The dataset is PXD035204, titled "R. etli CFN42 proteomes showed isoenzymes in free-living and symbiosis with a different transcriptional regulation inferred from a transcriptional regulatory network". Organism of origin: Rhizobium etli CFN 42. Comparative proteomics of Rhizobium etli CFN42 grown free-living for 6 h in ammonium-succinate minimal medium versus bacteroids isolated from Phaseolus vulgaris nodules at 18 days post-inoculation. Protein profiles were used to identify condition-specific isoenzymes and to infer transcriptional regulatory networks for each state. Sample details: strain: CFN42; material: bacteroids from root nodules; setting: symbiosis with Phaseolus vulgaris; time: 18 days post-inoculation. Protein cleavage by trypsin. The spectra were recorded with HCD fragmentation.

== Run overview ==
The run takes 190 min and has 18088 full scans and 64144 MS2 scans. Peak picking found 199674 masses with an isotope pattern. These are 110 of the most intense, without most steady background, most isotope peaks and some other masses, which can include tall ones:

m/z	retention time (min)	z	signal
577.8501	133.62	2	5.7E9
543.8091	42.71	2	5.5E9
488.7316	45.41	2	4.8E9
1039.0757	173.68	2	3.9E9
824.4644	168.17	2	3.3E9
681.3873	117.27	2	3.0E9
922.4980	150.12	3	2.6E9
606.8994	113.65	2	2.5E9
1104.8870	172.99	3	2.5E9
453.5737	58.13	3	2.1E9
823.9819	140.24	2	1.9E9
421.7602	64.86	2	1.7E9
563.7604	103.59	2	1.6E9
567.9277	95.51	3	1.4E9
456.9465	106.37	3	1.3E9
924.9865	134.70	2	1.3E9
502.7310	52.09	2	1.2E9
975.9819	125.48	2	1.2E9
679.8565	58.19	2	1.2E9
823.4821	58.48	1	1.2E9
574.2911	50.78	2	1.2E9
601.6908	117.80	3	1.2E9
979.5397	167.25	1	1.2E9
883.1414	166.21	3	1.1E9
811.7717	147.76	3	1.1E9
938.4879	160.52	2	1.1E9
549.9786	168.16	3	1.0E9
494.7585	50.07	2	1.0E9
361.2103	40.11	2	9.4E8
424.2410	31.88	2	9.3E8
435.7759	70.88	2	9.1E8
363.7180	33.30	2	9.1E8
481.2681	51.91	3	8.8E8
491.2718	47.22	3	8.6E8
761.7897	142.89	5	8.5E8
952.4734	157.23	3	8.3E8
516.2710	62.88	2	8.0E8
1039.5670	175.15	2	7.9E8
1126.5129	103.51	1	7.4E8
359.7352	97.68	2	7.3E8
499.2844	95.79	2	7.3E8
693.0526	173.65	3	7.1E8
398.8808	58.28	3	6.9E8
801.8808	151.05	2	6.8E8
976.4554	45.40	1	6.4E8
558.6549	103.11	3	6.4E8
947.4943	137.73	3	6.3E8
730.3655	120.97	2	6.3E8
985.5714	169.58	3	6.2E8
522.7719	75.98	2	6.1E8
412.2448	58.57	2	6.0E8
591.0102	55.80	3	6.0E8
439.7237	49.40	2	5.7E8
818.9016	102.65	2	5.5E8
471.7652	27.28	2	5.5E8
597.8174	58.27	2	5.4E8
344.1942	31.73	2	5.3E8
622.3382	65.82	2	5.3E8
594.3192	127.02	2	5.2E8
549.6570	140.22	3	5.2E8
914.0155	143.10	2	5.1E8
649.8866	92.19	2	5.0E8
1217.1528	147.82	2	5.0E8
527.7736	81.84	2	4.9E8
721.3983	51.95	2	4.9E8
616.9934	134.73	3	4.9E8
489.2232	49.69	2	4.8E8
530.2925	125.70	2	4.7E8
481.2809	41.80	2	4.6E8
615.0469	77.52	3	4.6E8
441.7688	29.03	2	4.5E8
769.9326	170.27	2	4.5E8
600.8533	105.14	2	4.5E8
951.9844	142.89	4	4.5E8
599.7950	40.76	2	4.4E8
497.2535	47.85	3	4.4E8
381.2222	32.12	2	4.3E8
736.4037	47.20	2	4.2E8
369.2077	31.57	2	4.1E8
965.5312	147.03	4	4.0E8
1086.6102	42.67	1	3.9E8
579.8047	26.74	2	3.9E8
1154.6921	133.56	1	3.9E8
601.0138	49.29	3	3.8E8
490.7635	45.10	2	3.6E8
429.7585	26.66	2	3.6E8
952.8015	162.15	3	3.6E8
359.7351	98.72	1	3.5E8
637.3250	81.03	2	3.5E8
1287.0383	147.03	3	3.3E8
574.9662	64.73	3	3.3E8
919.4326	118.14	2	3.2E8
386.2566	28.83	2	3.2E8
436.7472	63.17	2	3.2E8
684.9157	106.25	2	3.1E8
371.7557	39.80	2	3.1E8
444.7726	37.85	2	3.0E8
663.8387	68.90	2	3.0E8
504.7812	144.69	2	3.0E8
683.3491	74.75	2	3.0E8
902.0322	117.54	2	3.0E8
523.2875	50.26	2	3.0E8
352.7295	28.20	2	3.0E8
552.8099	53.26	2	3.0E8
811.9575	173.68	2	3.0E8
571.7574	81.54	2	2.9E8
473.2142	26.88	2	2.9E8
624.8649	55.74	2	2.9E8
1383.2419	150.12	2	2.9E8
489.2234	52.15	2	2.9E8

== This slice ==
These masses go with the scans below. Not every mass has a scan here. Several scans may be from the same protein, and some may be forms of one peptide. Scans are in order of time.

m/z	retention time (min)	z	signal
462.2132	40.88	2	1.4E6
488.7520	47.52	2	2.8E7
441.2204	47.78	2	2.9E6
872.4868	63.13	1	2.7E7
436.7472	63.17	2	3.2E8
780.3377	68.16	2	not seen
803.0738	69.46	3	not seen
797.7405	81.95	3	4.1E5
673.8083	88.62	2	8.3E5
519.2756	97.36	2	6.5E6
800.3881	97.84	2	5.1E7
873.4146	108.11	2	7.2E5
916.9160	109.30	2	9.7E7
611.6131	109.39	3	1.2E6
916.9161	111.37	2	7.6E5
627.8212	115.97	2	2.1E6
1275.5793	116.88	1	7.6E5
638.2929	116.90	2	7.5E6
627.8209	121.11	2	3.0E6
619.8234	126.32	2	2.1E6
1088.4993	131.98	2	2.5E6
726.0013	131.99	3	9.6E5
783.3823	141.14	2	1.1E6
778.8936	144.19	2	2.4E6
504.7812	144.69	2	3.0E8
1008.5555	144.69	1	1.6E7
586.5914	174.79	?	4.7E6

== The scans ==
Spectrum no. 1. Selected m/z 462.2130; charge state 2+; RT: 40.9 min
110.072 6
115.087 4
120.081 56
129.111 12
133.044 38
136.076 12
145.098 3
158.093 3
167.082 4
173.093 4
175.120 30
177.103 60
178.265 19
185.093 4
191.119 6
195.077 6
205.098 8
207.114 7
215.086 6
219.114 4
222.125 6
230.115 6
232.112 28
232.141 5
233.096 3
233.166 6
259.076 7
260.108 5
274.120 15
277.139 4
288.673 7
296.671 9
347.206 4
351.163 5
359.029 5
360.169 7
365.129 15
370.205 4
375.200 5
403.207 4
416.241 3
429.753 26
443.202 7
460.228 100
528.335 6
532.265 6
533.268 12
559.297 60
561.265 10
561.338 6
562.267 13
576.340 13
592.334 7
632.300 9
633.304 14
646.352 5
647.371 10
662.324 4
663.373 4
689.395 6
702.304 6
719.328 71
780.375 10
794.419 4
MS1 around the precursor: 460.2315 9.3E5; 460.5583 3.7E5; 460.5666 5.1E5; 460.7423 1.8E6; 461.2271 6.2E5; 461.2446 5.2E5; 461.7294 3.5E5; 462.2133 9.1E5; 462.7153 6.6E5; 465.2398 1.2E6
Peaks accounted for: 460.228 = y4 | 719.328 = y6 | 177.103 = a2 | 559.297 = y5 | 120.081 = imm. F | 133.044 = imm. C(cam) | 175.120 = y1 | 232.112 = int(C[Carbamidomethyl]V-CO) | 365.129 = b3 | 205.098 = b2 | 443.202 = y4-NH3 | 360.169 = y6++ | 702.304 = y6-NH3 | 260.108 = int(C[Carbamidomethyl]V) | 403.207 = y3 | 158.093 = y1-NH3
Top hit: GFC[Carbamidomethyl]VGNNR [0.99]
Protein: Nitrogenase molybdenum-iron protein beta chain (RHE_PD00306, Q8KH56)

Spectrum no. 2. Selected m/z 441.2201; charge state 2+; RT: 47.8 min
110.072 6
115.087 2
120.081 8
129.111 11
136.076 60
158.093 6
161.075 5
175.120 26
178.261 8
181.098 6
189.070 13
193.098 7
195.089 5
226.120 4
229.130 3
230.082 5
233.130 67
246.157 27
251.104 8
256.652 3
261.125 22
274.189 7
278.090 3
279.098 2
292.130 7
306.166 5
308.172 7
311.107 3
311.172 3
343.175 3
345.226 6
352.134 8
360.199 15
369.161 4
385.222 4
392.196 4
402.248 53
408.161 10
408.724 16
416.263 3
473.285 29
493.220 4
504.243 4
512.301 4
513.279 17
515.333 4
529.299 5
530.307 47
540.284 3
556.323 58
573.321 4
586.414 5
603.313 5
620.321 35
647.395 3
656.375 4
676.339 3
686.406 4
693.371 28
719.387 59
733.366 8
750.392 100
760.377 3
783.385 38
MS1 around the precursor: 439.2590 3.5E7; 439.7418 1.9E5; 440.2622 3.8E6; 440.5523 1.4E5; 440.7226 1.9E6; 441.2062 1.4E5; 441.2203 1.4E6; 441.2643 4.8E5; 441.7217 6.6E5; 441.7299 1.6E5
Peaks accounted for: 750.392 = y7 | 136.076 = imm. Y | 402.248 = y4 | 530.307 = y5 | 693.371 = y6 | 175.120 = y1 | 513.279 = y5-NH3 | 189.070 = b2 | 352.134 = b3 | 733.366 = y7-NH3 | 292.130 = int(YQ) | 345.226 = y3 | 158.093 = y1-NH3 | 161.075 = a2 | 385.222 = y4-NH3 | 676.339 = y6-NH3
Top hit: MGYQGGLR [0.99]
Protein: Nitrogenase molybdenum-iron protein beta chain (RHE_PD00306, Q8KH56)

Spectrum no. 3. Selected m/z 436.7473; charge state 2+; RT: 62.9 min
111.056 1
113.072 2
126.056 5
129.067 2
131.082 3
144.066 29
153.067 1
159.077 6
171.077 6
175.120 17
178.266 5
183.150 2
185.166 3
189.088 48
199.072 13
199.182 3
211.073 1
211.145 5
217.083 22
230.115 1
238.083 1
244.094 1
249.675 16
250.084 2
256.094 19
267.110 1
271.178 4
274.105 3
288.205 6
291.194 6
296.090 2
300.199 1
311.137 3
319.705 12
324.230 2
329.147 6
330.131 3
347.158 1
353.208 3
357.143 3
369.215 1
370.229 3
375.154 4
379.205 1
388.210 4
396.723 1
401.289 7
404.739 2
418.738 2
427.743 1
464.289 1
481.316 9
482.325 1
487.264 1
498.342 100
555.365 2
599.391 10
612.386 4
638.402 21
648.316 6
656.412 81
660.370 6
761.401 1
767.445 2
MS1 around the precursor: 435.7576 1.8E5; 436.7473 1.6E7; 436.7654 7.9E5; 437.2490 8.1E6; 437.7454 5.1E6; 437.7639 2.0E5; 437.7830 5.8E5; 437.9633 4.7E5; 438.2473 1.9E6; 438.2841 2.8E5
Peaks accounted for: 498.342 = y4 | 656.412 = y6 | 189.088 = a2 | 217.083 = b2 | 638.402 = y6-H2O | 256.094 = b3-H2O | 175.120 = y1 | 249.675 = y4++ | 199.072 = b2-H2O | 319.705 = y6-H2O++ | 599.391 = y5 | 481.316 = y4-NH3 | 401.289 = y3 | 288.205 = y2 | 159.077 = int(TG) | 291.194 = y5-H2O++ | 211.145 = int(PL) | 375.154 = b4 | 271.178 = y2-NH3 | 131.082 = int(TG-CO) | 357.143 = b4-H2O | 274.105 = b3 | 370.229 = y7-H2O++ | 183.150 = int(PL-CO) | 324.230 = int(PLI) | 347.158 = a4 | 369.215 = int(GTPL) | 300.199 = y5++ | 427.743 = p-H2O++
Top hit: DTGTPLIR [0.99]
Protein: Nitrogenase molybdenum-iron protein beta chain (RHE_PD00306, Q8KH56)

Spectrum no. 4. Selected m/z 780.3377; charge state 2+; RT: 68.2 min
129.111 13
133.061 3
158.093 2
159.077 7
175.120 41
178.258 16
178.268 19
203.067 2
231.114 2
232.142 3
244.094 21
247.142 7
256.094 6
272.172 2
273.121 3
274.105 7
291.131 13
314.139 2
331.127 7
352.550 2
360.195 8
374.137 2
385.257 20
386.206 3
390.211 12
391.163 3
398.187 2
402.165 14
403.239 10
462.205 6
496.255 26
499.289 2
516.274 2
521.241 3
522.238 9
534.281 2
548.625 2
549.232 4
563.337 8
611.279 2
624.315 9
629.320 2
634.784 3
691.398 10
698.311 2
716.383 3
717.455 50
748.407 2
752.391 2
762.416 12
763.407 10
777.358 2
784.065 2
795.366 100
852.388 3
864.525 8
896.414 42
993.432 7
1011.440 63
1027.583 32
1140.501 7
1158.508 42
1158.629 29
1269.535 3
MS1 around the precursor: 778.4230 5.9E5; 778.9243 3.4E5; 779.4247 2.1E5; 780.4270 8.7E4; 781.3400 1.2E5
Peaks accounted for: 795.366 = y7 | 1011.440 = y9 | 896.414 = y8 | 1158.508 = y10 | 175.120 = y1 | 496.255 = y4 | 244.094 = int(DQ) | 402.165 = b4 | 1140.501 = y10-H2O | 274.105 = b3 | 331.127 = int(SDQ) | 993.432 = y9-H2O | 159.077 = b2 | 256.094 = b3-H2O | 549.232 = b5 | 1269.535 = y11-NH3 | 391.163 = int(DQF) | 521.241 = a5 | 634.784 = y11-H2O++ | 698.311 = y6 | 398.187 = y7++ | 611.279 = y5 | 314.139 = int(DTP) | 777.358 = y7-H2O | 203.067 = int(SD) | 158.093 = y1-NH3
Top hit: ASDQFDTPSDGTYR [0.99]
Protein: Nitrogenase molybdenum-iron protein beta chain (RHE_PD00306, Q8KH56)

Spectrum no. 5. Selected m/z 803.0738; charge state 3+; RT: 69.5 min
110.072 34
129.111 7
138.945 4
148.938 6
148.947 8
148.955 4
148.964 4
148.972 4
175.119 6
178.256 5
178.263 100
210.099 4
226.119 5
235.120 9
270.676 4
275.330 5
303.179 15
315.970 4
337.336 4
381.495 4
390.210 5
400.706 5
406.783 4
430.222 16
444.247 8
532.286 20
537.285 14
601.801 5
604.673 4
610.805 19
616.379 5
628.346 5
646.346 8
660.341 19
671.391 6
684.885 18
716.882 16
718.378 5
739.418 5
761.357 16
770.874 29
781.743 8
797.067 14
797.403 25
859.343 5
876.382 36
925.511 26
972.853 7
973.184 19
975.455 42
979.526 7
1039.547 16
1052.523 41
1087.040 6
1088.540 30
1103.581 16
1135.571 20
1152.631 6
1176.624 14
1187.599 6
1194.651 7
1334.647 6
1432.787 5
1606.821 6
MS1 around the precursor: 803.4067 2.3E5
Peaks accounted for: 975.455 = y10 | 876.382 = y9 | 110.072 = imm. H | 1088.540 = y11 | 797.403 = p-NH3+++ | 1135.571 = y21++ | 532.286 = y6 | 610.805 = b10++ | 660.341 = b11++ | 761.357 = y8 | 430.222 = b7++ | 1103.581 = y21-CH4SO++ | 716.882 = b12++ | 797.067 = p-H2O+++ | 537.285 = b9++ | 235.120 = b2 | 781.743 = p-CH4SO+++ | 444.247 = b4-H2O | 175.119 = y1 | 1087.040 = y20++ | 1187.599 = y12 | 1334.647 = y13 | 390.210 = y4 | 601.801 = b10-H2O++
Top hit: HPARPYHLTM[Oxidation]VIVDNDAAGSAR [0.99]
Protein: Glycosyltransferase protein (pssC, Q2K599)

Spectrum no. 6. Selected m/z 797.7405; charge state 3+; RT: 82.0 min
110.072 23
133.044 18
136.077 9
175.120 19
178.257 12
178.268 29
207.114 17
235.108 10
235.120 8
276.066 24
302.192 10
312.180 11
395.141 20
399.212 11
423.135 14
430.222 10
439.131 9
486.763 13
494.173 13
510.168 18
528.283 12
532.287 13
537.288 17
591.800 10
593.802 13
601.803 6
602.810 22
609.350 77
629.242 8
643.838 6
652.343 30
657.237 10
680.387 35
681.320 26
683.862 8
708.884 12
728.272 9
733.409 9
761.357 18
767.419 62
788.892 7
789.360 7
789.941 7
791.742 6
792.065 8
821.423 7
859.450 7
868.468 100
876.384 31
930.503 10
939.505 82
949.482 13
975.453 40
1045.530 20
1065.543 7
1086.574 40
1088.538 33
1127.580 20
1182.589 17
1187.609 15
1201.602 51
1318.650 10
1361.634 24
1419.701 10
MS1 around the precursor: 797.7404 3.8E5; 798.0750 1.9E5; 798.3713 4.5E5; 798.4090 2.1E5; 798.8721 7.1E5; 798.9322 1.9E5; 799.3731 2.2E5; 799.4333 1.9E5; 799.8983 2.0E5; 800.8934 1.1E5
Against scan 5, this peptide measures about 16.00 Da lighter. The peaks in common include that scan's b9++, y1, y6, y8, y9, y10, y11 and y12. Shifted by that mass, divided by the ion's charge: that scan's b10++ to 602.810, b11++ to 652.343, b12++ to 708.884, y13 to 1318.650, y21++ to 1127.580.
Peaks accounted for: 975.453 = y10 | 1088.538 = y11 | 876.384 = y9 | 652.343 = b11++ | 110.072 = imm. H | 602.810 = b10++ | 1127.580 = y21++ | 175.120 = y1 | 761.357 = y8 | 537.288 = b9++ | 1187.609 = y12 | 593.802 = b10-H2O++ | 486.763 = b8++ | 532.287 = y6 | 528.283 = b9-H2O++ | 708.884 = b12++ | 1419.701 = y14 | 430.222 = b7++ | 1318.650 = y13 | 136.077 = imm. Y | 235.120 = b2 | 792.065 = p-NH3+++ | 791.742 = p-H2O+++
Top hit: HPARPYHLTMVIVDNDAAGSAR [0.99]
Protein: Glycosyltransferase protein (pssC, Q2K599)
Probably mixed in: AYC[Carbamidomethyl]DFATSAPLSHR, 2+, precursor 798.37. Ions: 235.108 = b2 | 312.180 = y2 | 395.141 = b3 | 399.212 = y3 | 510.168 = b4 | 609.350 = y5 | 657.237 = b5 | 680.387 = y6 | 728.272 = b6 | 767.419 = y7 | 868.468 = y8 | 939.505 = y9 | 1086.574 = y10 | 1201.602 = y11 | 1361.634 = y12

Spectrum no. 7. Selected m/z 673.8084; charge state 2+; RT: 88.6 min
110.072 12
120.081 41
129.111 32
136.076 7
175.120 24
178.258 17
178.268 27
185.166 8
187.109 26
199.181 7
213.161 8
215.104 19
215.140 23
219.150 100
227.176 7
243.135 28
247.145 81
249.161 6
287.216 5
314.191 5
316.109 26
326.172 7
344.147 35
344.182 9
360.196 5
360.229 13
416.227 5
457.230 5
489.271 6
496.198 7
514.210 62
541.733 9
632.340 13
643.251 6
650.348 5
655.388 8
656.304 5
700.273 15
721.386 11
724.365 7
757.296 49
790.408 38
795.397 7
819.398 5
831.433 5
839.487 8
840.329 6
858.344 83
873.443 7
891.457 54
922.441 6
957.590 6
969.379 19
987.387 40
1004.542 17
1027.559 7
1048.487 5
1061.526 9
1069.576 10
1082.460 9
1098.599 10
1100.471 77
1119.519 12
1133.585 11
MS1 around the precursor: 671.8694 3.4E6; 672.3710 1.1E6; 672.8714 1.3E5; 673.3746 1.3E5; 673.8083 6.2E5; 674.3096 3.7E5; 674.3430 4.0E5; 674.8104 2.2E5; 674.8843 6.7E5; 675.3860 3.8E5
Peaks accounted for: 219.150 = a2 | 858.344 = y8 | 247.145 = b2 | 1100.471 = y10 | 514.210 = y4 | 757.296 = y7 | 120.081 = imm. F | 987.387 = y9 | 243.135 = int(LE) | 316.109 = y2 | 215.140 = int(LE-CO) | 969.379 = y9-H2O | 700.273 = y6 | 360.229 = b3 | 110.072 = imm. H | 344.182 = int(LET) | 541.733 = y10-H2O++ | 1082.460 = y10-H2O | 185.166 = int(VL-CO) | 213.161 = int(VL) | 326.172 = int(LET-H2O) | 496.198 = y4-H2O | 489.271 = b4 | 840.329 = y8-H2O | 643.251 = y5
Top hit: FVLETGGEPTHC[Carbamidomethyl] [0.99]
Protein: Nitrogenase molybdenum-iron protein beta chain (RHE_PD00306, Q8KH56)

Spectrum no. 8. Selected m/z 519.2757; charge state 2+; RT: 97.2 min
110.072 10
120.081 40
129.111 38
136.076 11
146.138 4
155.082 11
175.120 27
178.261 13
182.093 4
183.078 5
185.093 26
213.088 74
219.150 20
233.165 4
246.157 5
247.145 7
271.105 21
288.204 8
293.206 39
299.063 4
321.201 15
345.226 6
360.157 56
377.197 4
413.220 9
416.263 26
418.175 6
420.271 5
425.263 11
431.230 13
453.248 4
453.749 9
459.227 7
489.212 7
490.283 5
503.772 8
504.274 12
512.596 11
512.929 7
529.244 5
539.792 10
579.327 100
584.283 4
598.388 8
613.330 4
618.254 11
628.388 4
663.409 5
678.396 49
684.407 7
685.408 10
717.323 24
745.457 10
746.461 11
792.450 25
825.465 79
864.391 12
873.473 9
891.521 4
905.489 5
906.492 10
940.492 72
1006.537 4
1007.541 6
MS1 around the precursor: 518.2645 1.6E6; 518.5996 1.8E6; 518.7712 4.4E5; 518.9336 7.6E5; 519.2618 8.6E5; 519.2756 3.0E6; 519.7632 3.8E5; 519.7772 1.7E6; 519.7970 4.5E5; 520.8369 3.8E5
Peaks accounted for: 579.327 = y5 | 825.465 = y7 | 213.088 = b2 | 940.492 = y8 | 360.157 = b3 | 678.396 = y6 | 120.081 = imm. F | 175.120 = y1 | 185.093 = a2 | 416.263 = y4 | 219.150 = int(FV-CO) | 431.230 = a4 | 136.076 = imm. Y | 459.227 = b4 | 247.145 = int(FV) | 345.226 = y3 | 246.157 = y2
Top hit: PDFVYAVAR [0.99]
Protein: Nitrogenase molybdenum-iron protein beta chain (RHE_PD00306, Q8KH56)

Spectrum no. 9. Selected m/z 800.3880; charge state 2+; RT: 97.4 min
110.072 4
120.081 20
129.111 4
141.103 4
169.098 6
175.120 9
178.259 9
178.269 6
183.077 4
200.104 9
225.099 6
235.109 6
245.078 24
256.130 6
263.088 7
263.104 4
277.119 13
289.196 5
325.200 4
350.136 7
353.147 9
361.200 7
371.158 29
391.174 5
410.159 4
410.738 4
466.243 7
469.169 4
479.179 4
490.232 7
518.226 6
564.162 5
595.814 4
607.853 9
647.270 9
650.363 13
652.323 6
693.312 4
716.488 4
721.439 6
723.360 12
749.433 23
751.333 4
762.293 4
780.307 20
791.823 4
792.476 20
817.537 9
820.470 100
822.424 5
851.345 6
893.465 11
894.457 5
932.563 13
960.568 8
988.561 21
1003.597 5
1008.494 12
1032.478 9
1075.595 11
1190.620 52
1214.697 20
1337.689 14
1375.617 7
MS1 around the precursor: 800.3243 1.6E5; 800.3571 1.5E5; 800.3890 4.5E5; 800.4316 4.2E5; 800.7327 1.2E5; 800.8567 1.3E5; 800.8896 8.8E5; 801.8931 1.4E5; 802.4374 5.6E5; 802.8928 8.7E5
Peaks accounted for: 820.470 = b8 | 1190.620 = b12 | 371.158 = int(PASD) | 245.078 = y2-H2O | 749.433 = b7 | 988.561 = b10 | 792.476 = a8 | 120.081 = imm. F | 780.307 = y7 | 1337.689 = b13 | 277.119 = int(FE) | 650.363 = b6 | 1075.595 = b11 | 647.270 = int(PASDFE) | 960.568 = a10 | 350.136 = int(SDF) | 263.088 = y2 | 518.226 = int(PASDF) | 721.439 = a7 | 169.098 = b2 | 256.130 = int(PAS) | 851.345 = y8 | 235.109 = int(DF-CO) | 410.738 = b8++ | 479.179 = int(SDFE) | 762.293 = y7-H2O | 325.200 = b3 | 410.159 = y3 | 595.814 = b12++ | 141.103 = a2 | 263.104 = int(DF)
Top hit: APRPVEVAPASDFED [0.99]
Protein: Hypothetical conserved protein (RHE_CH01383, Q2KAF0)

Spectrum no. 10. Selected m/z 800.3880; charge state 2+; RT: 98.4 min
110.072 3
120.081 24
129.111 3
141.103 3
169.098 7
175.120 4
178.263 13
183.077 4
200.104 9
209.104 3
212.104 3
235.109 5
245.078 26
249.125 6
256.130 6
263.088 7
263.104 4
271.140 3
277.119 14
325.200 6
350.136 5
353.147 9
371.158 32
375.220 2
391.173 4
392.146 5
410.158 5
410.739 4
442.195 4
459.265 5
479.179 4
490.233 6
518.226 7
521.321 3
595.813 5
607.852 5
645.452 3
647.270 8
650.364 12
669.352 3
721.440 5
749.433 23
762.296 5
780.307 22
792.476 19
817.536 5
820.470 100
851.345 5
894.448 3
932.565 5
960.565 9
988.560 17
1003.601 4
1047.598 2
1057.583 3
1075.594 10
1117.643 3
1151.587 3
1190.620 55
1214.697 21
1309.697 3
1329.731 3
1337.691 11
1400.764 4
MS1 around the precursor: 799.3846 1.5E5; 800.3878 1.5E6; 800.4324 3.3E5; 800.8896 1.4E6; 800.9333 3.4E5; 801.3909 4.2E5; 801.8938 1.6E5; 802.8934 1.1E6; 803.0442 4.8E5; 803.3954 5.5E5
Same precursor as scan 9. The peaks in common include scan 9's b11, b12, b12++, b13, y2, y3, y7 and y8.
Peaks accounted for: 820.470 = b8 | 1190.620 = b12 | 371.158 = int(PASD) | 245.078 = y2-H2O | 120.081 = imm. F | 749.433 = b7 | 780.307 = y7 | 792.476 = a8 | 988.560 = b10 | 277.119 = int(FE) | 650.364 = b6 | 1337.691 = b13 | 1075.594 = b11 | 960.565 = a10 | 647.270 = int(PASDFE) | 263.088 = y2 | 518.226 = int(PASDF) | 169.098 = b2 | 249.125 = int(FE-CO) | 256.130 = int(PAS) | 325.200 = b3 | 392.146 = y3-H2O | 851.345 = y8 | 235.109 = int(DF-CO) | 350.136 = int(SDF) | 459.265 = b9++ | 721.440 = a7 | 410.158 = y3 | 762.296 = y7-H2O | 595.813 = b12++ | 410.739 = b8++ | 263.104 = int(DF) | 479.179 = int(SDFE) | 521.321 = b5 | 1057.583 = b11-H2O | 669.352 = b13++ | 141.103 = a2 | 1309.697 = a13 | 1047.598 = a11 | 375.220 = b7++
Top hit: APRPVEVAPASDFED [0.99]
Protein: Hypothetical conserved protein (RHE_CH01383, Q2KAF0)

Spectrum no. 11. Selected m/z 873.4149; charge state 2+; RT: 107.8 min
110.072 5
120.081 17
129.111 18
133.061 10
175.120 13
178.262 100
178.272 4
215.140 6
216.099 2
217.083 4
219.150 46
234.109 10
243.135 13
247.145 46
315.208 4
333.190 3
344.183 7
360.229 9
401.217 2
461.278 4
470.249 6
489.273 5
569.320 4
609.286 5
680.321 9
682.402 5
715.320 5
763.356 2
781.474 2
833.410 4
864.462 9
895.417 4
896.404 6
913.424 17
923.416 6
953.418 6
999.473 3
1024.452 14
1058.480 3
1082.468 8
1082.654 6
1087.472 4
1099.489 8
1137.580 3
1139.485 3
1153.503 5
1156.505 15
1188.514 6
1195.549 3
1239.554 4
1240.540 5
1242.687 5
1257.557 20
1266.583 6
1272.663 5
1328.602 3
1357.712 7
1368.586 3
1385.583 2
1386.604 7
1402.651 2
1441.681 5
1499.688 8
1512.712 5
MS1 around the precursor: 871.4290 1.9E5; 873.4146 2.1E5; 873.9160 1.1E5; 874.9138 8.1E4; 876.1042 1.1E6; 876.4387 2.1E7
Relative to scan 7, this peptide measures about 399.21 Da heavier. Shared peaks include that scan's b2, b3 and b4. Shifted by that mass: scan 7's y2 to 715.320 (y6 here), y4 to 913.424 (y8 here), y6 to 1099.489 (y10 here), y7 to 1156.505 (y11 here), y8 to 1257.557 (y12 here).
Peaks accounted for: 247.145 = b2 | 219.150 = a2 | 1257.557 = y12 | 913.424 = y8 | 120.081 = imm. F | 1156.505 = y11 | 1024.452 = y9-H2O | 243.135 = int(LE) | 234.109 = y2 | 133.061 = y1 | 680.321 = int(PTHC[Carbamidomethyl]LA) | 360.229 = b3 | 1499.688 = y14 | 1099.489 = y10 | 1082.468 = y10-NH3 | 1386.604 = y13 | 344.183 = int(LET) | 215.140 = int(LE-CO) | 896.404 = y8-NH3 | 110.072 = imm. H | 715.320 = y6 | 489.273 = b4 | 609.286 = int(PTHC[Carbamidomethyl]L) | 1441.681 = b13 | 1240.540 = y12-NH3 | 1512.712 = b14 | 895.417 = y8-H2O | 461.278 = a4 | 217.083 = y2-NH3 | 1239.554 = y12-H2O | 833.410 = b8 | 1368.586 = y13-H2O | 1139.485 = y11-NH3 | 1328.602 = b12 | 216.099 = y2-H2O
Top hit: FVLETGGEPTHC[Carbamidomethyl]LATN [0.99]
Protein: Nitrogenase molybdenum-iron protein beta chain (RHE_PD00306, Q8KH56)

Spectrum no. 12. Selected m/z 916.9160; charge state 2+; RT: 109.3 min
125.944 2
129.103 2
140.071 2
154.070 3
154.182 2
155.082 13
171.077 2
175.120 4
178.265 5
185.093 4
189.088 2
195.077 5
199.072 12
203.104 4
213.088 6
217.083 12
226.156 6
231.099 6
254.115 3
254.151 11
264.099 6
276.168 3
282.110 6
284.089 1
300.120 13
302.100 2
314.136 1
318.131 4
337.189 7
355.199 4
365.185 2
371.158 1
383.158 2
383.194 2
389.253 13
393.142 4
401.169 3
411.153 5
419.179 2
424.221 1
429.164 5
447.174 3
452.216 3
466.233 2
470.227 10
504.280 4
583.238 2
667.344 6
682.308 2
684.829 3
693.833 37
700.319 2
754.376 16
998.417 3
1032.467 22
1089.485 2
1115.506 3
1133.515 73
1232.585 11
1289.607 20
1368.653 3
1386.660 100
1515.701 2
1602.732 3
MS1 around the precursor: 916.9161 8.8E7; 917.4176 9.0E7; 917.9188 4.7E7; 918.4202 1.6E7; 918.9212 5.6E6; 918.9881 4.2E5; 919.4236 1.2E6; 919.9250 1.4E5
Peaks accounted for: 1386.660 = y12 | 1133.515 = y9 | 693.833 = y12++ | 1032.467 = y8 | 1289.607 = y11 | 754.376 = y6 | 389.253 = y3 | 155.082 = int(PG) | 300.120 = b3-H2O | 217.083 = int(SE) | 199.072 = int(SE-H2O) | 254.151 = int(PGV) | 1232.585 = y10 | 470.227 = int(PGVTD) | 213.088 = b2-H2O | 231.099 = b2 | 667.344 = y5 | 429.164 = b4-H2O | 355.199 = int(PGVT) | 203.104 = a2 | 175.120 = y1 | 318.131 = b3 | 504.280 = y4 | 1368.653 = y12-H2O | 447.174 = b4 | 1602.732 = y14 | 684.829 = y12-H2O++ | 1115.506 = y9-H2O | 276.168 = y2 | 189.088 = int(TS) | 171.077 = int(TS-H2O) | 383.194 = int(EPGV) | 583.238 = b6-H2O | 1515.701 = y13 | 682.308 = b7-H2O | 419.179 = a4 | 700.319 = b7 | 314.136 = int(SEP) | 371.158 = int(SEPG)
Top hit: ETSEPGVTDYSYDLTR [0.99]
Protein: Nitrogenase molybdenum-iron protein beta chain (RHE_PD00306, Q8KH56)

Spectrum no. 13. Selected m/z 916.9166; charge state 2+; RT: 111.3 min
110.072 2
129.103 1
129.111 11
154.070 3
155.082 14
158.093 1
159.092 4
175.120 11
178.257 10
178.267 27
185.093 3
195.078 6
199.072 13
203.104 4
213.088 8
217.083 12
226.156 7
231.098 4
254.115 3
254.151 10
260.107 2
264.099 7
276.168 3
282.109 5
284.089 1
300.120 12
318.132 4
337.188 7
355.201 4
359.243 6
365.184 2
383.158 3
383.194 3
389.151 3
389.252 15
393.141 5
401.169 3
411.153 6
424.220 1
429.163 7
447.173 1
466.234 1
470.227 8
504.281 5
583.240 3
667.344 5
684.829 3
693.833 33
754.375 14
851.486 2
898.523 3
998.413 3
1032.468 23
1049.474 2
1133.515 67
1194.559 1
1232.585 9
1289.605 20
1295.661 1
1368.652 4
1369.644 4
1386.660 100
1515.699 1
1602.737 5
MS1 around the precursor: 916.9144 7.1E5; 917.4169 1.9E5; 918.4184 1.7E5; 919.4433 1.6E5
The same precursor as scan 12, but 2 min later. Recurring here: that scan's y8, y9, y10, y11, y12, y12++, y13 and y14.
Peaks accounted for: 1386.660 = y12 | 1133.515 = y9 | 693.833 = y12++ | 1032.468 = y8 | 1289.605 = y11 | 389.252 = y3 | 155.082 = int(PG) | 754.375 = y6 | 199.072 = int(SE-H2O) | 217.083 = int(SE) | 300.120 = b3-H2O | 175.120 = y1 | 254.151 = int(PGV) | 1232.585 = y10 | 213.088 = b2-H2O | 470.227 = int(PGVTD) | 429.163 = b4-H2O | 667.344 = y5 | 504.281 = y4 | 1602.737 = y14 | 203.104 = a2 | 1369.644 = y12-NH3 | 355.201 = int(PGVT) | 231.098 = b2 | 318.132 = b3 | 1368.652 = y12-H2O | 684.829 = y12-H2O++ | 276.168 = y2 | 583.240 = b6-H2O | 383.194 = int(EPGV) | 1515.699 = y13 | 447.173 = b4 | 158.093 = y1-NH3
Top hit: ETSEPGVTDYSYDLTR [0.99]
Protein: Nitrogenase molybdenum-iron protein beta chain (RHE_PD00306, Q8KH56)

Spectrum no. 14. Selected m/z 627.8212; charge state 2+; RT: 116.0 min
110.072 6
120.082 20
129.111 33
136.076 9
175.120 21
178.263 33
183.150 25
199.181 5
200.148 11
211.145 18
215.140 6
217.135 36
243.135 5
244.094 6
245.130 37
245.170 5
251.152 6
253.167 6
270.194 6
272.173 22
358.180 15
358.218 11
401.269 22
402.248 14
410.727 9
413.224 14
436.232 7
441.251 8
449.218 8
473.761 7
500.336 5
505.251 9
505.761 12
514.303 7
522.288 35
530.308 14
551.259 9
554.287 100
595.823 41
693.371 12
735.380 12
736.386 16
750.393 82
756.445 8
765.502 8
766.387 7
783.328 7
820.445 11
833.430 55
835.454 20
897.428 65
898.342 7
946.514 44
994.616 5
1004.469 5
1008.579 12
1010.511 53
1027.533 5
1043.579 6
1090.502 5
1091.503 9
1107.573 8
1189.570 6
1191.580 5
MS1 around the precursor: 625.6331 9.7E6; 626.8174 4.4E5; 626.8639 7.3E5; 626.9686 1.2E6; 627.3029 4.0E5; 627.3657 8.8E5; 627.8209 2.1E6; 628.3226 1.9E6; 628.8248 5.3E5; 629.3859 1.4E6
Against scan 2, this peptide measures about 373.20 Da heavier. Recurring here: that scan's y1, y4, y5, y6 and y7.
Peaks accounted for: 554.287 = y10++ | 750.393 = y7 | 897.428 = y8 | 833.430 = y8-CH4SO | 1010.511 = y9 | 946.514 = y9-CH4SO | 595.823 = p-CH4SO++ | 245.130 = b2 | 217.135 = a2 | 522.288 = y10-CH4SO++ | 183.150 = int(PL-CO) | 175.120 = y1 | 120.082 = imm. F | 211.145 = int(PL) | 358.180 = int(PLM[Oxidation]) | 530.308 = y5 | 402.248 = y4 | 505.761 = y9++ | 693.371 = y6 | 358.218 = b3 | 136.076 = imm. Y | 505.251 = b4 | 441.251 = b4-CH4SO | 449.218 = y8++ | 1107.573 = y10 | 473.761 = y9-CH4SO++ | 270.194 = y2-H2O
Top hit: FPLM[Oxidation]GYQGGLR [0.99]
Protein: Nitrogenase molybdenum-iron protein beta chain (RHE_PD00306, Q8KH56)

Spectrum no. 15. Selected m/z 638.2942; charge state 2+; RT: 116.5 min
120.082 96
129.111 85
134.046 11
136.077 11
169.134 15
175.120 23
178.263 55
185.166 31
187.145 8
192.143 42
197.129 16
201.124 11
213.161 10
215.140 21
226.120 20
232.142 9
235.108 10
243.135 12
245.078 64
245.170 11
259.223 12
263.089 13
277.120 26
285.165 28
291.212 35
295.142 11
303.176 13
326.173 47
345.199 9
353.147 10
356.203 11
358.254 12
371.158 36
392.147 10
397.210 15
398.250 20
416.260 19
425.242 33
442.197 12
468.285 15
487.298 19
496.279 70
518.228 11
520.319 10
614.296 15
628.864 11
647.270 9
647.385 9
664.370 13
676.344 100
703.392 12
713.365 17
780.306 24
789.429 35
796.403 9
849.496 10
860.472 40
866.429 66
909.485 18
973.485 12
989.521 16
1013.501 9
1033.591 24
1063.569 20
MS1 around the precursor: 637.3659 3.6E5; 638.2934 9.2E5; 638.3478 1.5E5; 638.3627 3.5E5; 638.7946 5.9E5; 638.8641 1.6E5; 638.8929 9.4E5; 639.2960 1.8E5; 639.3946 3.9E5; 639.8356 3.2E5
Against scan 9, the neutral mass is about 324.19 Da lighter. Recurring here: scan 9's y2 and y7. Moved by the same mass: that scan's b6 to 326.173 (b3 here), b7 to 425.242 (b4 here), b8 to 496.279 (b5 here), b10 to 664.370 (b7 here), b12 to 866.429 (b9 here).
Peaks accounted for: 120.082 = imm. F | 496.279 = b5 | 866.429 = b9 | 245.078 = y2-H2O | 326.173 = b3 | 371.158 = int(PASD) | 425.242 = b4 | 780.306 = y7 | 197.129 = b2 | 468.285 = a5 | 169.134 = a2 | 397.210 = int(EVAP) | 664.370 = b7 | 263.089 = y2 | 134.046 = y1 | 518.228 = int(PASDF) | 392.147 = y3-H2O | 1013.501 = b10 | 647.270 = int(PASDFE)
Top hit: PVEVAPASDFED [0.99]
Protein: Hypothetical conserved protein (RHE_CH01383, Q2KAF0)

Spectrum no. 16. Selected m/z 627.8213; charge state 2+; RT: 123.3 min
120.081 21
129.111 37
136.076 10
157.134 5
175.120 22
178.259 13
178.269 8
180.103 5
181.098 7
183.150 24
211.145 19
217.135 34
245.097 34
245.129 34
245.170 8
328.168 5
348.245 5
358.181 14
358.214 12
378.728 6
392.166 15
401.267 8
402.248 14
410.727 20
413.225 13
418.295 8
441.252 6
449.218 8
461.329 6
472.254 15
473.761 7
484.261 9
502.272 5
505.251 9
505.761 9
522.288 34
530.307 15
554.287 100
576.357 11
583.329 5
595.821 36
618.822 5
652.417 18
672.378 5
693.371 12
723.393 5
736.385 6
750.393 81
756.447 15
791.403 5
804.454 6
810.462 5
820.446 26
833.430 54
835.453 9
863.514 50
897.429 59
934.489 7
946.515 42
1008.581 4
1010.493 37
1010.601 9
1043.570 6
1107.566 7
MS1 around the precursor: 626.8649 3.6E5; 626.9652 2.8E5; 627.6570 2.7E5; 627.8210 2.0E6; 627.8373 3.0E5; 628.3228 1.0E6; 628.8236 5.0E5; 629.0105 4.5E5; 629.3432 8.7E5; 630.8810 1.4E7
Same precursor as scan 14, but 7 min later. The peaks in common include scan 14's y5, y6, y7, y8, y8++, y9++, y10 and y10++.
Peaks accounted for: 554.287 = y10++ | 750.393 = y7 | 897.429 = y8 | 833.430 = y8-CH4SO | 946.515 = y9-CH4SO | 595.821 = p-CH4SO++ | 217.135 = a2 | 522.288 = y10-CH4SO++ | 245.129 = b2 | 183.150 = int(PL-CO) | 175.120 = y1 | 120.081 = imm. F | 211.145 = int(PL) | 530.307 = y5 | 358.181 = int(PLM[Oxidation]) | 402.248 = y4 | 693.371 = y6 | 358.214 = b3 | 136.076 = imm. Y | 505.761 = y9++ | 505.251 = b4 | 449.218 = y8++ | 1107.566 = y10 | 473.761 = y9-CH4SO++ | 441.252 = b4-CH4SO | 1043.570 = y10-CH4SO | 618.822 = p-H2O++
Top hit: FPLM[Oxidation]GYQGGLR [0.99]
Protein: Nitrogenase molybdenum-iron protein beta chain (RHE_PD00306, Q8KH56)

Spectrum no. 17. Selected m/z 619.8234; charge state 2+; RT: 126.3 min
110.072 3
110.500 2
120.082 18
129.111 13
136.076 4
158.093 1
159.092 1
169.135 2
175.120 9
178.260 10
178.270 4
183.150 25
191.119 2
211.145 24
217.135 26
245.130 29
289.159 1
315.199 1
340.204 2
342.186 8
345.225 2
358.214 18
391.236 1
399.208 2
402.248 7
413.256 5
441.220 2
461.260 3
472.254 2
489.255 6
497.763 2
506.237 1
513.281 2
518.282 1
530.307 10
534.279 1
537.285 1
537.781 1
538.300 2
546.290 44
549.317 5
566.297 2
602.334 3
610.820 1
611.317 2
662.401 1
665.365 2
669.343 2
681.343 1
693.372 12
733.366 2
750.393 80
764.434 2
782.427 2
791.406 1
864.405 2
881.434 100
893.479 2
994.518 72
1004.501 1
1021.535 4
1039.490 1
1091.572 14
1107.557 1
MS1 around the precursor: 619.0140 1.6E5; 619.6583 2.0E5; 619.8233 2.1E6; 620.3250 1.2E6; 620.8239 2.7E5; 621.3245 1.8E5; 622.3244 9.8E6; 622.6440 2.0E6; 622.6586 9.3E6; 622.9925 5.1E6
Compared with scan 14, this peptide measures about 16.00 Da lighter. Recurring here: that scan's b2, b3, y1, y4, y5, y6 and y7. Shifted by that mass, divided by the ion's charge: that scan's b4 to 489.255, y8 to 881.434, y8++ to 441.220, y9 to 994.518, y9++ to 497.763.
Peaks accounted for: 881.434 = y8 | 750.393 = y7 | 994.518 = y9 | 546.290 = y10++ | 245.130 = b2 | 217.135 = a2 | 183.150 = int(PL-CO) | 211.145 = int(PL) | 120.082 = imm. F | 358.214 = b3 | 1091.572 = y10 | 693.372 = y6 | 530.307 = y5 | 175.120 = y1 | 342.186 = int(PLM) | 402.248 = y4 | 489.255 = b4 | 136.076 = imm. Y | 461.260 = a4 | 441.220 = y8++ | 345.225 = y3 | 733.366 = y7-NH3 | 399.208 = int(PLMG) | 864.405 = y8-NH3 | 611.317 = p-NH3++ | 497.763 = y9++ | 340.204 = b3-H2O | 513.281 = y5-NH3 | 158.093 = y1-NH3 | 610.820 = p-H2O++ | 537.781 = y10-NH3++
Top hit: FPLMGYQGGLR [0.99]
Protein: Nitrogenase molybdenum-iron protein beta chain (RHE_PD00306, Q8KH56)

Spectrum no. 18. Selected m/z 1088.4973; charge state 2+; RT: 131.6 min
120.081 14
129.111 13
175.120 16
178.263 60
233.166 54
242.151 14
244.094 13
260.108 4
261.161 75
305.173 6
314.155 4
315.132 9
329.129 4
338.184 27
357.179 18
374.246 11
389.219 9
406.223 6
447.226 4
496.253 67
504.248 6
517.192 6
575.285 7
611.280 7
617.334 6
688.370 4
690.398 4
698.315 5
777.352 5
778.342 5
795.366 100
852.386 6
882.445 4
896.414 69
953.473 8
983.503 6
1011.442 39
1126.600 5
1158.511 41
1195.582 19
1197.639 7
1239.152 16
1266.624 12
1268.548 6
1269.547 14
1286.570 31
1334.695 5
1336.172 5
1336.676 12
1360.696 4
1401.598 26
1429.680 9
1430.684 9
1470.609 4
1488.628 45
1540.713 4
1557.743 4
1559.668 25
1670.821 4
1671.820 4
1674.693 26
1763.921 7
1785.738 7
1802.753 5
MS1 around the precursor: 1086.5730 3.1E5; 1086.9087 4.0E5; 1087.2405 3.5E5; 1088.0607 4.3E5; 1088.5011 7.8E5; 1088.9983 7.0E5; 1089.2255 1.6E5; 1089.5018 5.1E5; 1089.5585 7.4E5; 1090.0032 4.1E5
Compared with scan 4, this peptide measures about 616.32 Da heavier. Shared peaks include that scan's y1, y4, y5, y6, y7, y8, y9 and y10.
Peaks accounted for: 795.366 = y7 | 261.161 = b2 | 896.414 = y8 | 496.253 = y4 | 233.166 = a2 | 1488.628 = y13 | 1158.511 = y10 | 1011.442 = y9 | 1286.570 = y11 | 338.184 = y2 | 1401.598 = y12 | 1674.693 = y15 | 1559.668 = y14 | 357.179 = int(IQD) | 175.120 = y1 | 242.151 = int(IQ) | 1269.547 = y11-NH3 | 120.081 = imm. F | 244.094 = int(QD) | 374.246 = b3 | 389.219 = int(FIQ) | 315.132 = int(QDA) | 1785.738 = y16-NH3 | 611.280 = y5 | 617.334 = b5 | 504.248 = int(FIQD) | 1802.753 = y16 | 777.352 = y7-H2O | 778.342 = y7-NH3 | 698.315 = y6 | 688.370 = b6 | 1470.609 = y13-H2O
Top hit: IFIQDASDQFDTPSDGTYR [0.99]
Protein: Nitrogenase molybdenum-iron protein beta chain (RHE_PD00306, Q8KH56)

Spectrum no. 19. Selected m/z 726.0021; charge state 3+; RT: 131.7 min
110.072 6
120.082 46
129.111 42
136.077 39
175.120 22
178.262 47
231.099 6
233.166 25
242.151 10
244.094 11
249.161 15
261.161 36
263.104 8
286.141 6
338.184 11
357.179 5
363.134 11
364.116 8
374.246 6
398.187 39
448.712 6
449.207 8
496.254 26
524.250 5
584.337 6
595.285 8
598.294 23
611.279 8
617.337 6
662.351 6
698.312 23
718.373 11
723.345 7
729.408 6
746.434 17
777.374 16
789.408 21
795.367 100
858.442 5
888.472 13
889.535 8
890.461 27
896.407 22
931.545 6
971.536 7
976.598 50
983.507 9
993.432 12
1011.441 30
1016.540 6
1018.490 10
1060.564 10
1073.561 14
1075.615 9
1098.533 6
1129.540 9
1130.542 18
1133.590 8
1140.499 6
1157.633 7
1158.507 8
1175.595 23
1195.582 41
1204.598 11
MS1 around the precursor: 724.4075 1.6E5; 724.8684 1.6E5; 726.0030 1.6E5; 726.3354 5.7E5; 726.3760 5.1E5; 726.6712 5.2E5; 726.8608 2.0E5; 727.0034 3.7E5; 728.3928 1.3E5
Same neutral mass as scan 18, at another charge and at about the same time. Shared peaks include that scan's y2, y4, y5, y6, y7, y8, y9 and y10.
Peaks accounted for: 795.367 = y7 | 120.082 = imm. F | 398.187 = y7++ | 136.077 = imm. Y | 261.161 = b2 | 1011.441 = y9 | 496.254 = y4 | 233.166 = a2 | 698.312 = y6 | 896.407 = y8 | 175.120 = y1 | 993.432 = y9-H2O | 338.184 = y2 | 244.094 = int(QD) | 1018.490 = b9 | 242.151 = int(IQ) | 263.104 = int(FD) | 611.279 = y5 | 1158.507 = y10 | 1140.499 = y10-H2O | 617.337 = b5 | 448.712 = y8++ | 286.141 = int(TPS) | 374.246 = b3 | 357.179 = int(IQD)
Top hit: IFIQDASDQFDTPSDGTYR [0.99]
Protein: Nitrogenase molybdenum-iron protein beta chain (RHE_PD00306, Q8KH56)

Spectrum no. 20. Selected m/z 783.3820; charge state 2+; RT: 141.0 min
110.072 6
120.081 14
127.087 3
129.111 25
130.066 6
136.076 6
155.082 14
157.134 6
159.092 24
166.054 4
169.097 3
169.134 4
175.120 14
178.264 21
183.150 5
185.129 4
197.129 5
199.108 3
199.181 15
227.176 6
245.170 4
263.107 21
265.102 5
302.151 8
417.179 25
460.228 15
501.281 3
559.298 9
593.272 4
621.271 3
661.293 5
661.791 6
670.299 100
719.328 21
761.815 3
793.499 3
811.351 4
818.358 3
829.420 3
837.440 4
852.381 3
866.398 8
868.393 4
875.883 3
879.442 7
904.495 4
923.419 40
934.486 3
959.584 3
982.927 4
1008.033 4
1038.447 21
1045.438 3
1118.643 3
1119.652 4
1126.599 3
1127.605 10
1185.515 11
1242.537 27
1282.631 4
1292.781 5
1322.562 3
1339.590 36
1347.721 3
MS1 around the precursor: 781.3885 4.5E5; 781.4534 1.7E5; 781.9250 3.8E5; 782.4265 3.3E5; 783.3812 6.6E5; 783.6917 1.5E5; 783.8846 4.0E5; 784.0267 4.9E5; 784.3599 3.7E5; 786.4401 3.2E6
Relative to scan 1, the neutral mass is about 642.34 Da heavier. Shared peaks include that scan's y1, y4, y5 and y6.
Peaks accounted for: 670.299 = y12++ | 923.419 = y8 | 1339.590 = y12 | 1242.537 = y11 | 417.179 = int(PGFD) | 1038.447 = y9 | 719.328 = y6 | 199.181 = a2 | 460.228 = y4 | 155.082 = int(PG) | 175.120 = y1 | 120.081 = imm. F | 1185.515 = y10 | 559.298 = y5 | 302.151 = int(PGF) | 866.398 = y7 | 661.791 = y12-NH3++ | 227.176 = b2 | 661.293 = y12-H2O++ | 621.271 = int(PGFDGF) | 829.420 = b8-H2O | 127.087 = int(PG-CO) | 1322.562 = y12-NH3
Top hit: IIPGFDGFC[Carbamidomethyl]VGNNR [0.99]
Protein: Nitrogenase molybdenum-iron protein beta chain (RHE_PD00306, Q8KH56)

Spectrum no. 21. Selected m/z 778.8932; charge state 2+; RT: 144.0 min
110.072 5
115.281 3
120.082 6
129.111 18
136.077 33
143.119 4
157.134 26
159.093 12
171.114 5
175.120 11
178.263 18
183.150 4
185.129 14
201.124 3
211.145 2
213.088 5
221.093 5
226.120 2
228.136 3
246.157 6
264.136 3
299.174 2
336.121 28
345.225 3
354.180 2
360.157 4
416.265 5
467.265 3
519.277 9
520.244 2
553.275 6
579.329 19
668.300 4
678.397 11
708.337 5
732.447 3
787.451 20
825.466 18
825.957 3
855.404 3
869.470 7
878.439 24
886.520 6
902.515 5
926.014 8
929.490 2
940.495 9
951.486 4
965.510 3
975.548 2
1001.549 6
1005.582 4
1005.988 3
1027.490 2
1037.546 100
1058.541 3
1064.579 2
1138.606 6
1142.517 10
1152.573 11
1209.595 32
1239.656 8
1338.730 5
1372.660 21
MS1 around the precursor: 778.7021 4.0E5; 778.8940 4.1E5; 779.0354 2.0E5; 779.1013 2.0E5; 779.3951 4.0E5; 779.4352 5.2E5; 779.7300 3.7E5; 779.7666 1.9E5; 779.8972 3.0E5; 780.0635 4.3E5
Against scan 8, this peptide measures about 519.23 Da heavier. Recurring here: that scan's y1, y2, y3, y4, y5, y6, y7 and y8.
Peaks accounted for: 1037.546 = y9 | 136.077 = imm. Y | 1209.595 = y11 | 336.121 = int(YGD) | 157.134 = a2 | 1372.660 = y12 | 579.329 = y5 | 825.466 = y7 | 185.129 = b2 | 1152.573 = y10 | 175.120 = y1 | 678.397 = y6 | 519.277 = y9++ | 940.495 = y8 | 120.082 = imm. F | 246.157 = y2 | 416.265 = y4 | 171.114 = int(AV) | 213.088 = int(DP) | 221.093 = int(YG) | 360.157 = int(PDF) | 143.119 = int(AV-CO) | 345.225 = y3 | 520.244 = b5
Top hit: AIYGDPDFVYAVAR [0.99]
Protein: Nitrogenase molybdenum-iron protein beta chain (RHE_PD00306, Q8KH56)

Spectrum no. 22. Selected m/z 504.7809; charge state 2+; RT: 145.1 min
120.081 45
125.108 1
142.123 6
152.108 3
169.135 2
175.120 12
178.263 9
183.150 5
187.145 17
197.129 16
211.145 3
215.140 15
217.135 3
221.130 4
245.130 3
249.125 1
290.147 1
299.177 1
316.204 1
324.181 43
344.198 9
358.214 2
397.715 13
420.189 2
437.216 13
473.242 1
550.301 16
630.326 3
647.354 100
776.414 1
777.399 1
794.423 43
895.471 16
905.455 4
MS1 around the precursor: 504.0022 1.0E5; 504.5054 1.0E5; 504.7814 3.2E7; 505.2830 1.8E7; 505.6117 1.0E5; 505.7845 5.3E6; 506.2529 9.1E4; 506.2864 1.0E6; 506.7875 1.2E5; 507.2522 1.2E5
Peaks accounted for: 647.354 = y5 | 120.081 = imm. F | 324.181 = y5++ | 794.423 = y6 | 187.145 = a2 | 550.301 = y4 | 895.471 = y7 | 197.129 = b2-H2O | 215.140 = b2 | 397.715 = y6++ | 437.216 = y3 | 175.120 = y1 | 344.198 = b3-H2O | 183.150 = int(PI-CO) | 221.130 = int(TF-CO) | 245.130 = int(FP) | 217.135 = int(FP-CO) | 211.145 = int(PI) | 630.326 = y5-NH3 | 420.189 = y3-NH3 | 358.214 = int(FPI) | 290.147 = y2 | 473.242 = int(PIFD) | 249.125 = int(TF) | 777.399 = y6-NH3 | 776.414 = y6-H2O
Top hit: LTFPIFDR [0.99]
Protein: Nitrogenase molybdenum-iron protein beta chain (RHE_PD00306, Q8KH56)

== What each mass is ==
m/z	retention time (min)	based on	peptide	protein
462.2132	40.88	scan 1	GFC[Carbamidomethyl]VGNNR	Nitrogenase molybdenum-iron protein beta chain (Q8KH56)
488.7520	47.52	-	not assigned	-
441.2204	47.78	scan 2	MGYQGGLR	Nitrogenase molybdenum-iron protein beta chain (Q8KH56)
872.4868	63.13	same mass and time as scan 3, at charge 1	DTGTPLIR	Nitrogenase molybdenum-iron protein beta chain (Q8KH56)
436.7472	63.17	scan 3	DTGTPLIR	Nitrogenase molybdenum-iron protein beta chain (Q8KH56)
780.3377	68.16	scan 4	ASDQFDTPSDGTYR	Nitrogenase molybdenum-iron protein beta chain (Q8KH56)
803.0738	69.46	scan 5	HPARPYHLTM[Oxidation]VIVDNDAAGSAR	pssC
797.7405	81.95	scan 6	HPARPYHLTMVIVDNDAAGSAR	pssC
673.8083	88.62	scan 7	FVLETGGEPTHC[Carbamidomethyl]	Nitrogenase molybdenum-iron protein beta chain (Q8KH56)
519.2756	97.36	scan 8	PDFVYAVAR	Nitrogenase molybdenum-iron protein beta chain (Q8KH56)
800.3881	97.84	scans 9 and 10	APRPVEVAPASDFED	Hypothetical conserved protein (Q2KAF0)
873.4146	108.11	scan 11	FVLETGGEPTHC[Carbamidomethyl]LATN	Nitrogenase molybdenum-iron protein beta chain (Q8KH56)
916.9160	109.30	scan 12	ETSEPGVTDYSYDLTR	Nitrogenase molybdenum-iron protein beta chain (Q8KH56)
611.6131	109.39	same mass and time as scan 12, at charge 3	ETSEPGVTDYSYDLTR	Nitrogenase molybdenum-iron protein beta chain (Q8KH56)
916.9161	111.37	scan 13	ETSEPGVTDYSYDLTR	Nitrogenase molybdenum-iron protein beta chain (Q8KH56)
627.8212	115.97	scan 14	FPLM[Oxidation]GYQGGLR	Nitrogenase molybdenum-iron protein beta chain (Q8KH56)
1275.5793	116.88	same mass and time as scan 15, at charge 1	PVEVAPASDFED	Hypothetical conserved protein (Q2KAF0)
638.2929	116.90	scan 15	PVEVAPASDFED	Hypothetical conserved protein (Q2KAF0)
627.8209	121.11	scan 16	FPLM[Oxidation]GYQGGLR	Nitrogenase molybdenum-iron protein beta chain (Q8KH56)
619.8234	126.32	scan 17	FPLMGYQGGLR	Nitrogenase molybdenum-iron protein beta chain (Q8KH56)
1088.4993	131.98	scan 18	IFIQDASDQFDTPSDGTYR	Nitrogenase molybdenum-iron protein beta chain (Q8KH56)
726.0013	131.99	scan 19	IFIQDASDQFDTPSDGTYR	Nitrogenase molybdenum-iron protein beta chain (Q8KH56)
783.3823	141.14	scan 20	IIPGFDGFC[Carbamidomethyl]VGNNR	Nitrogenase molybdenum-iron protein beta chain (Q8KH56)
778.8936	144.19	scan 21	AIYGDPDFVYAVAR	Nitrogenase molybdenum-iron protein beta chain (Q8KH56)
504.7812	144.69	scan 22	LTFPIFDR	Nitrogenase molybdenum-iron protein beta chain (Q8KH56)
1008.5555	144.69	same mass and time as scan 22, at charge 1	LTFPIFDR	Nitrogenase molybdenum-iron protein beta chain (Q8KH56)
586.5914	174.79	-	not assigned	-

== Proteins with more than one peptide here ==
- Scans 1, 2, 3, 4, 7, 8, 11, 12, 13, 14, 16, 17, 18, 19, 20, 21 and 22: 13 peptides of Nitrogenase molybdenum-iron protein beta chain (RHE_PD00306, Q8KH56). These scans cover residues 241-254, 268-286, 383-412, 469-484, 490-500 and 516-531 of its 531 residues.
- Scans 9, 10 and 15: 2 peptides of Hypothetical conserved protein (RHE_CH01383, Q2KAF0). These scans cover residues 179-193 of its 193 residues.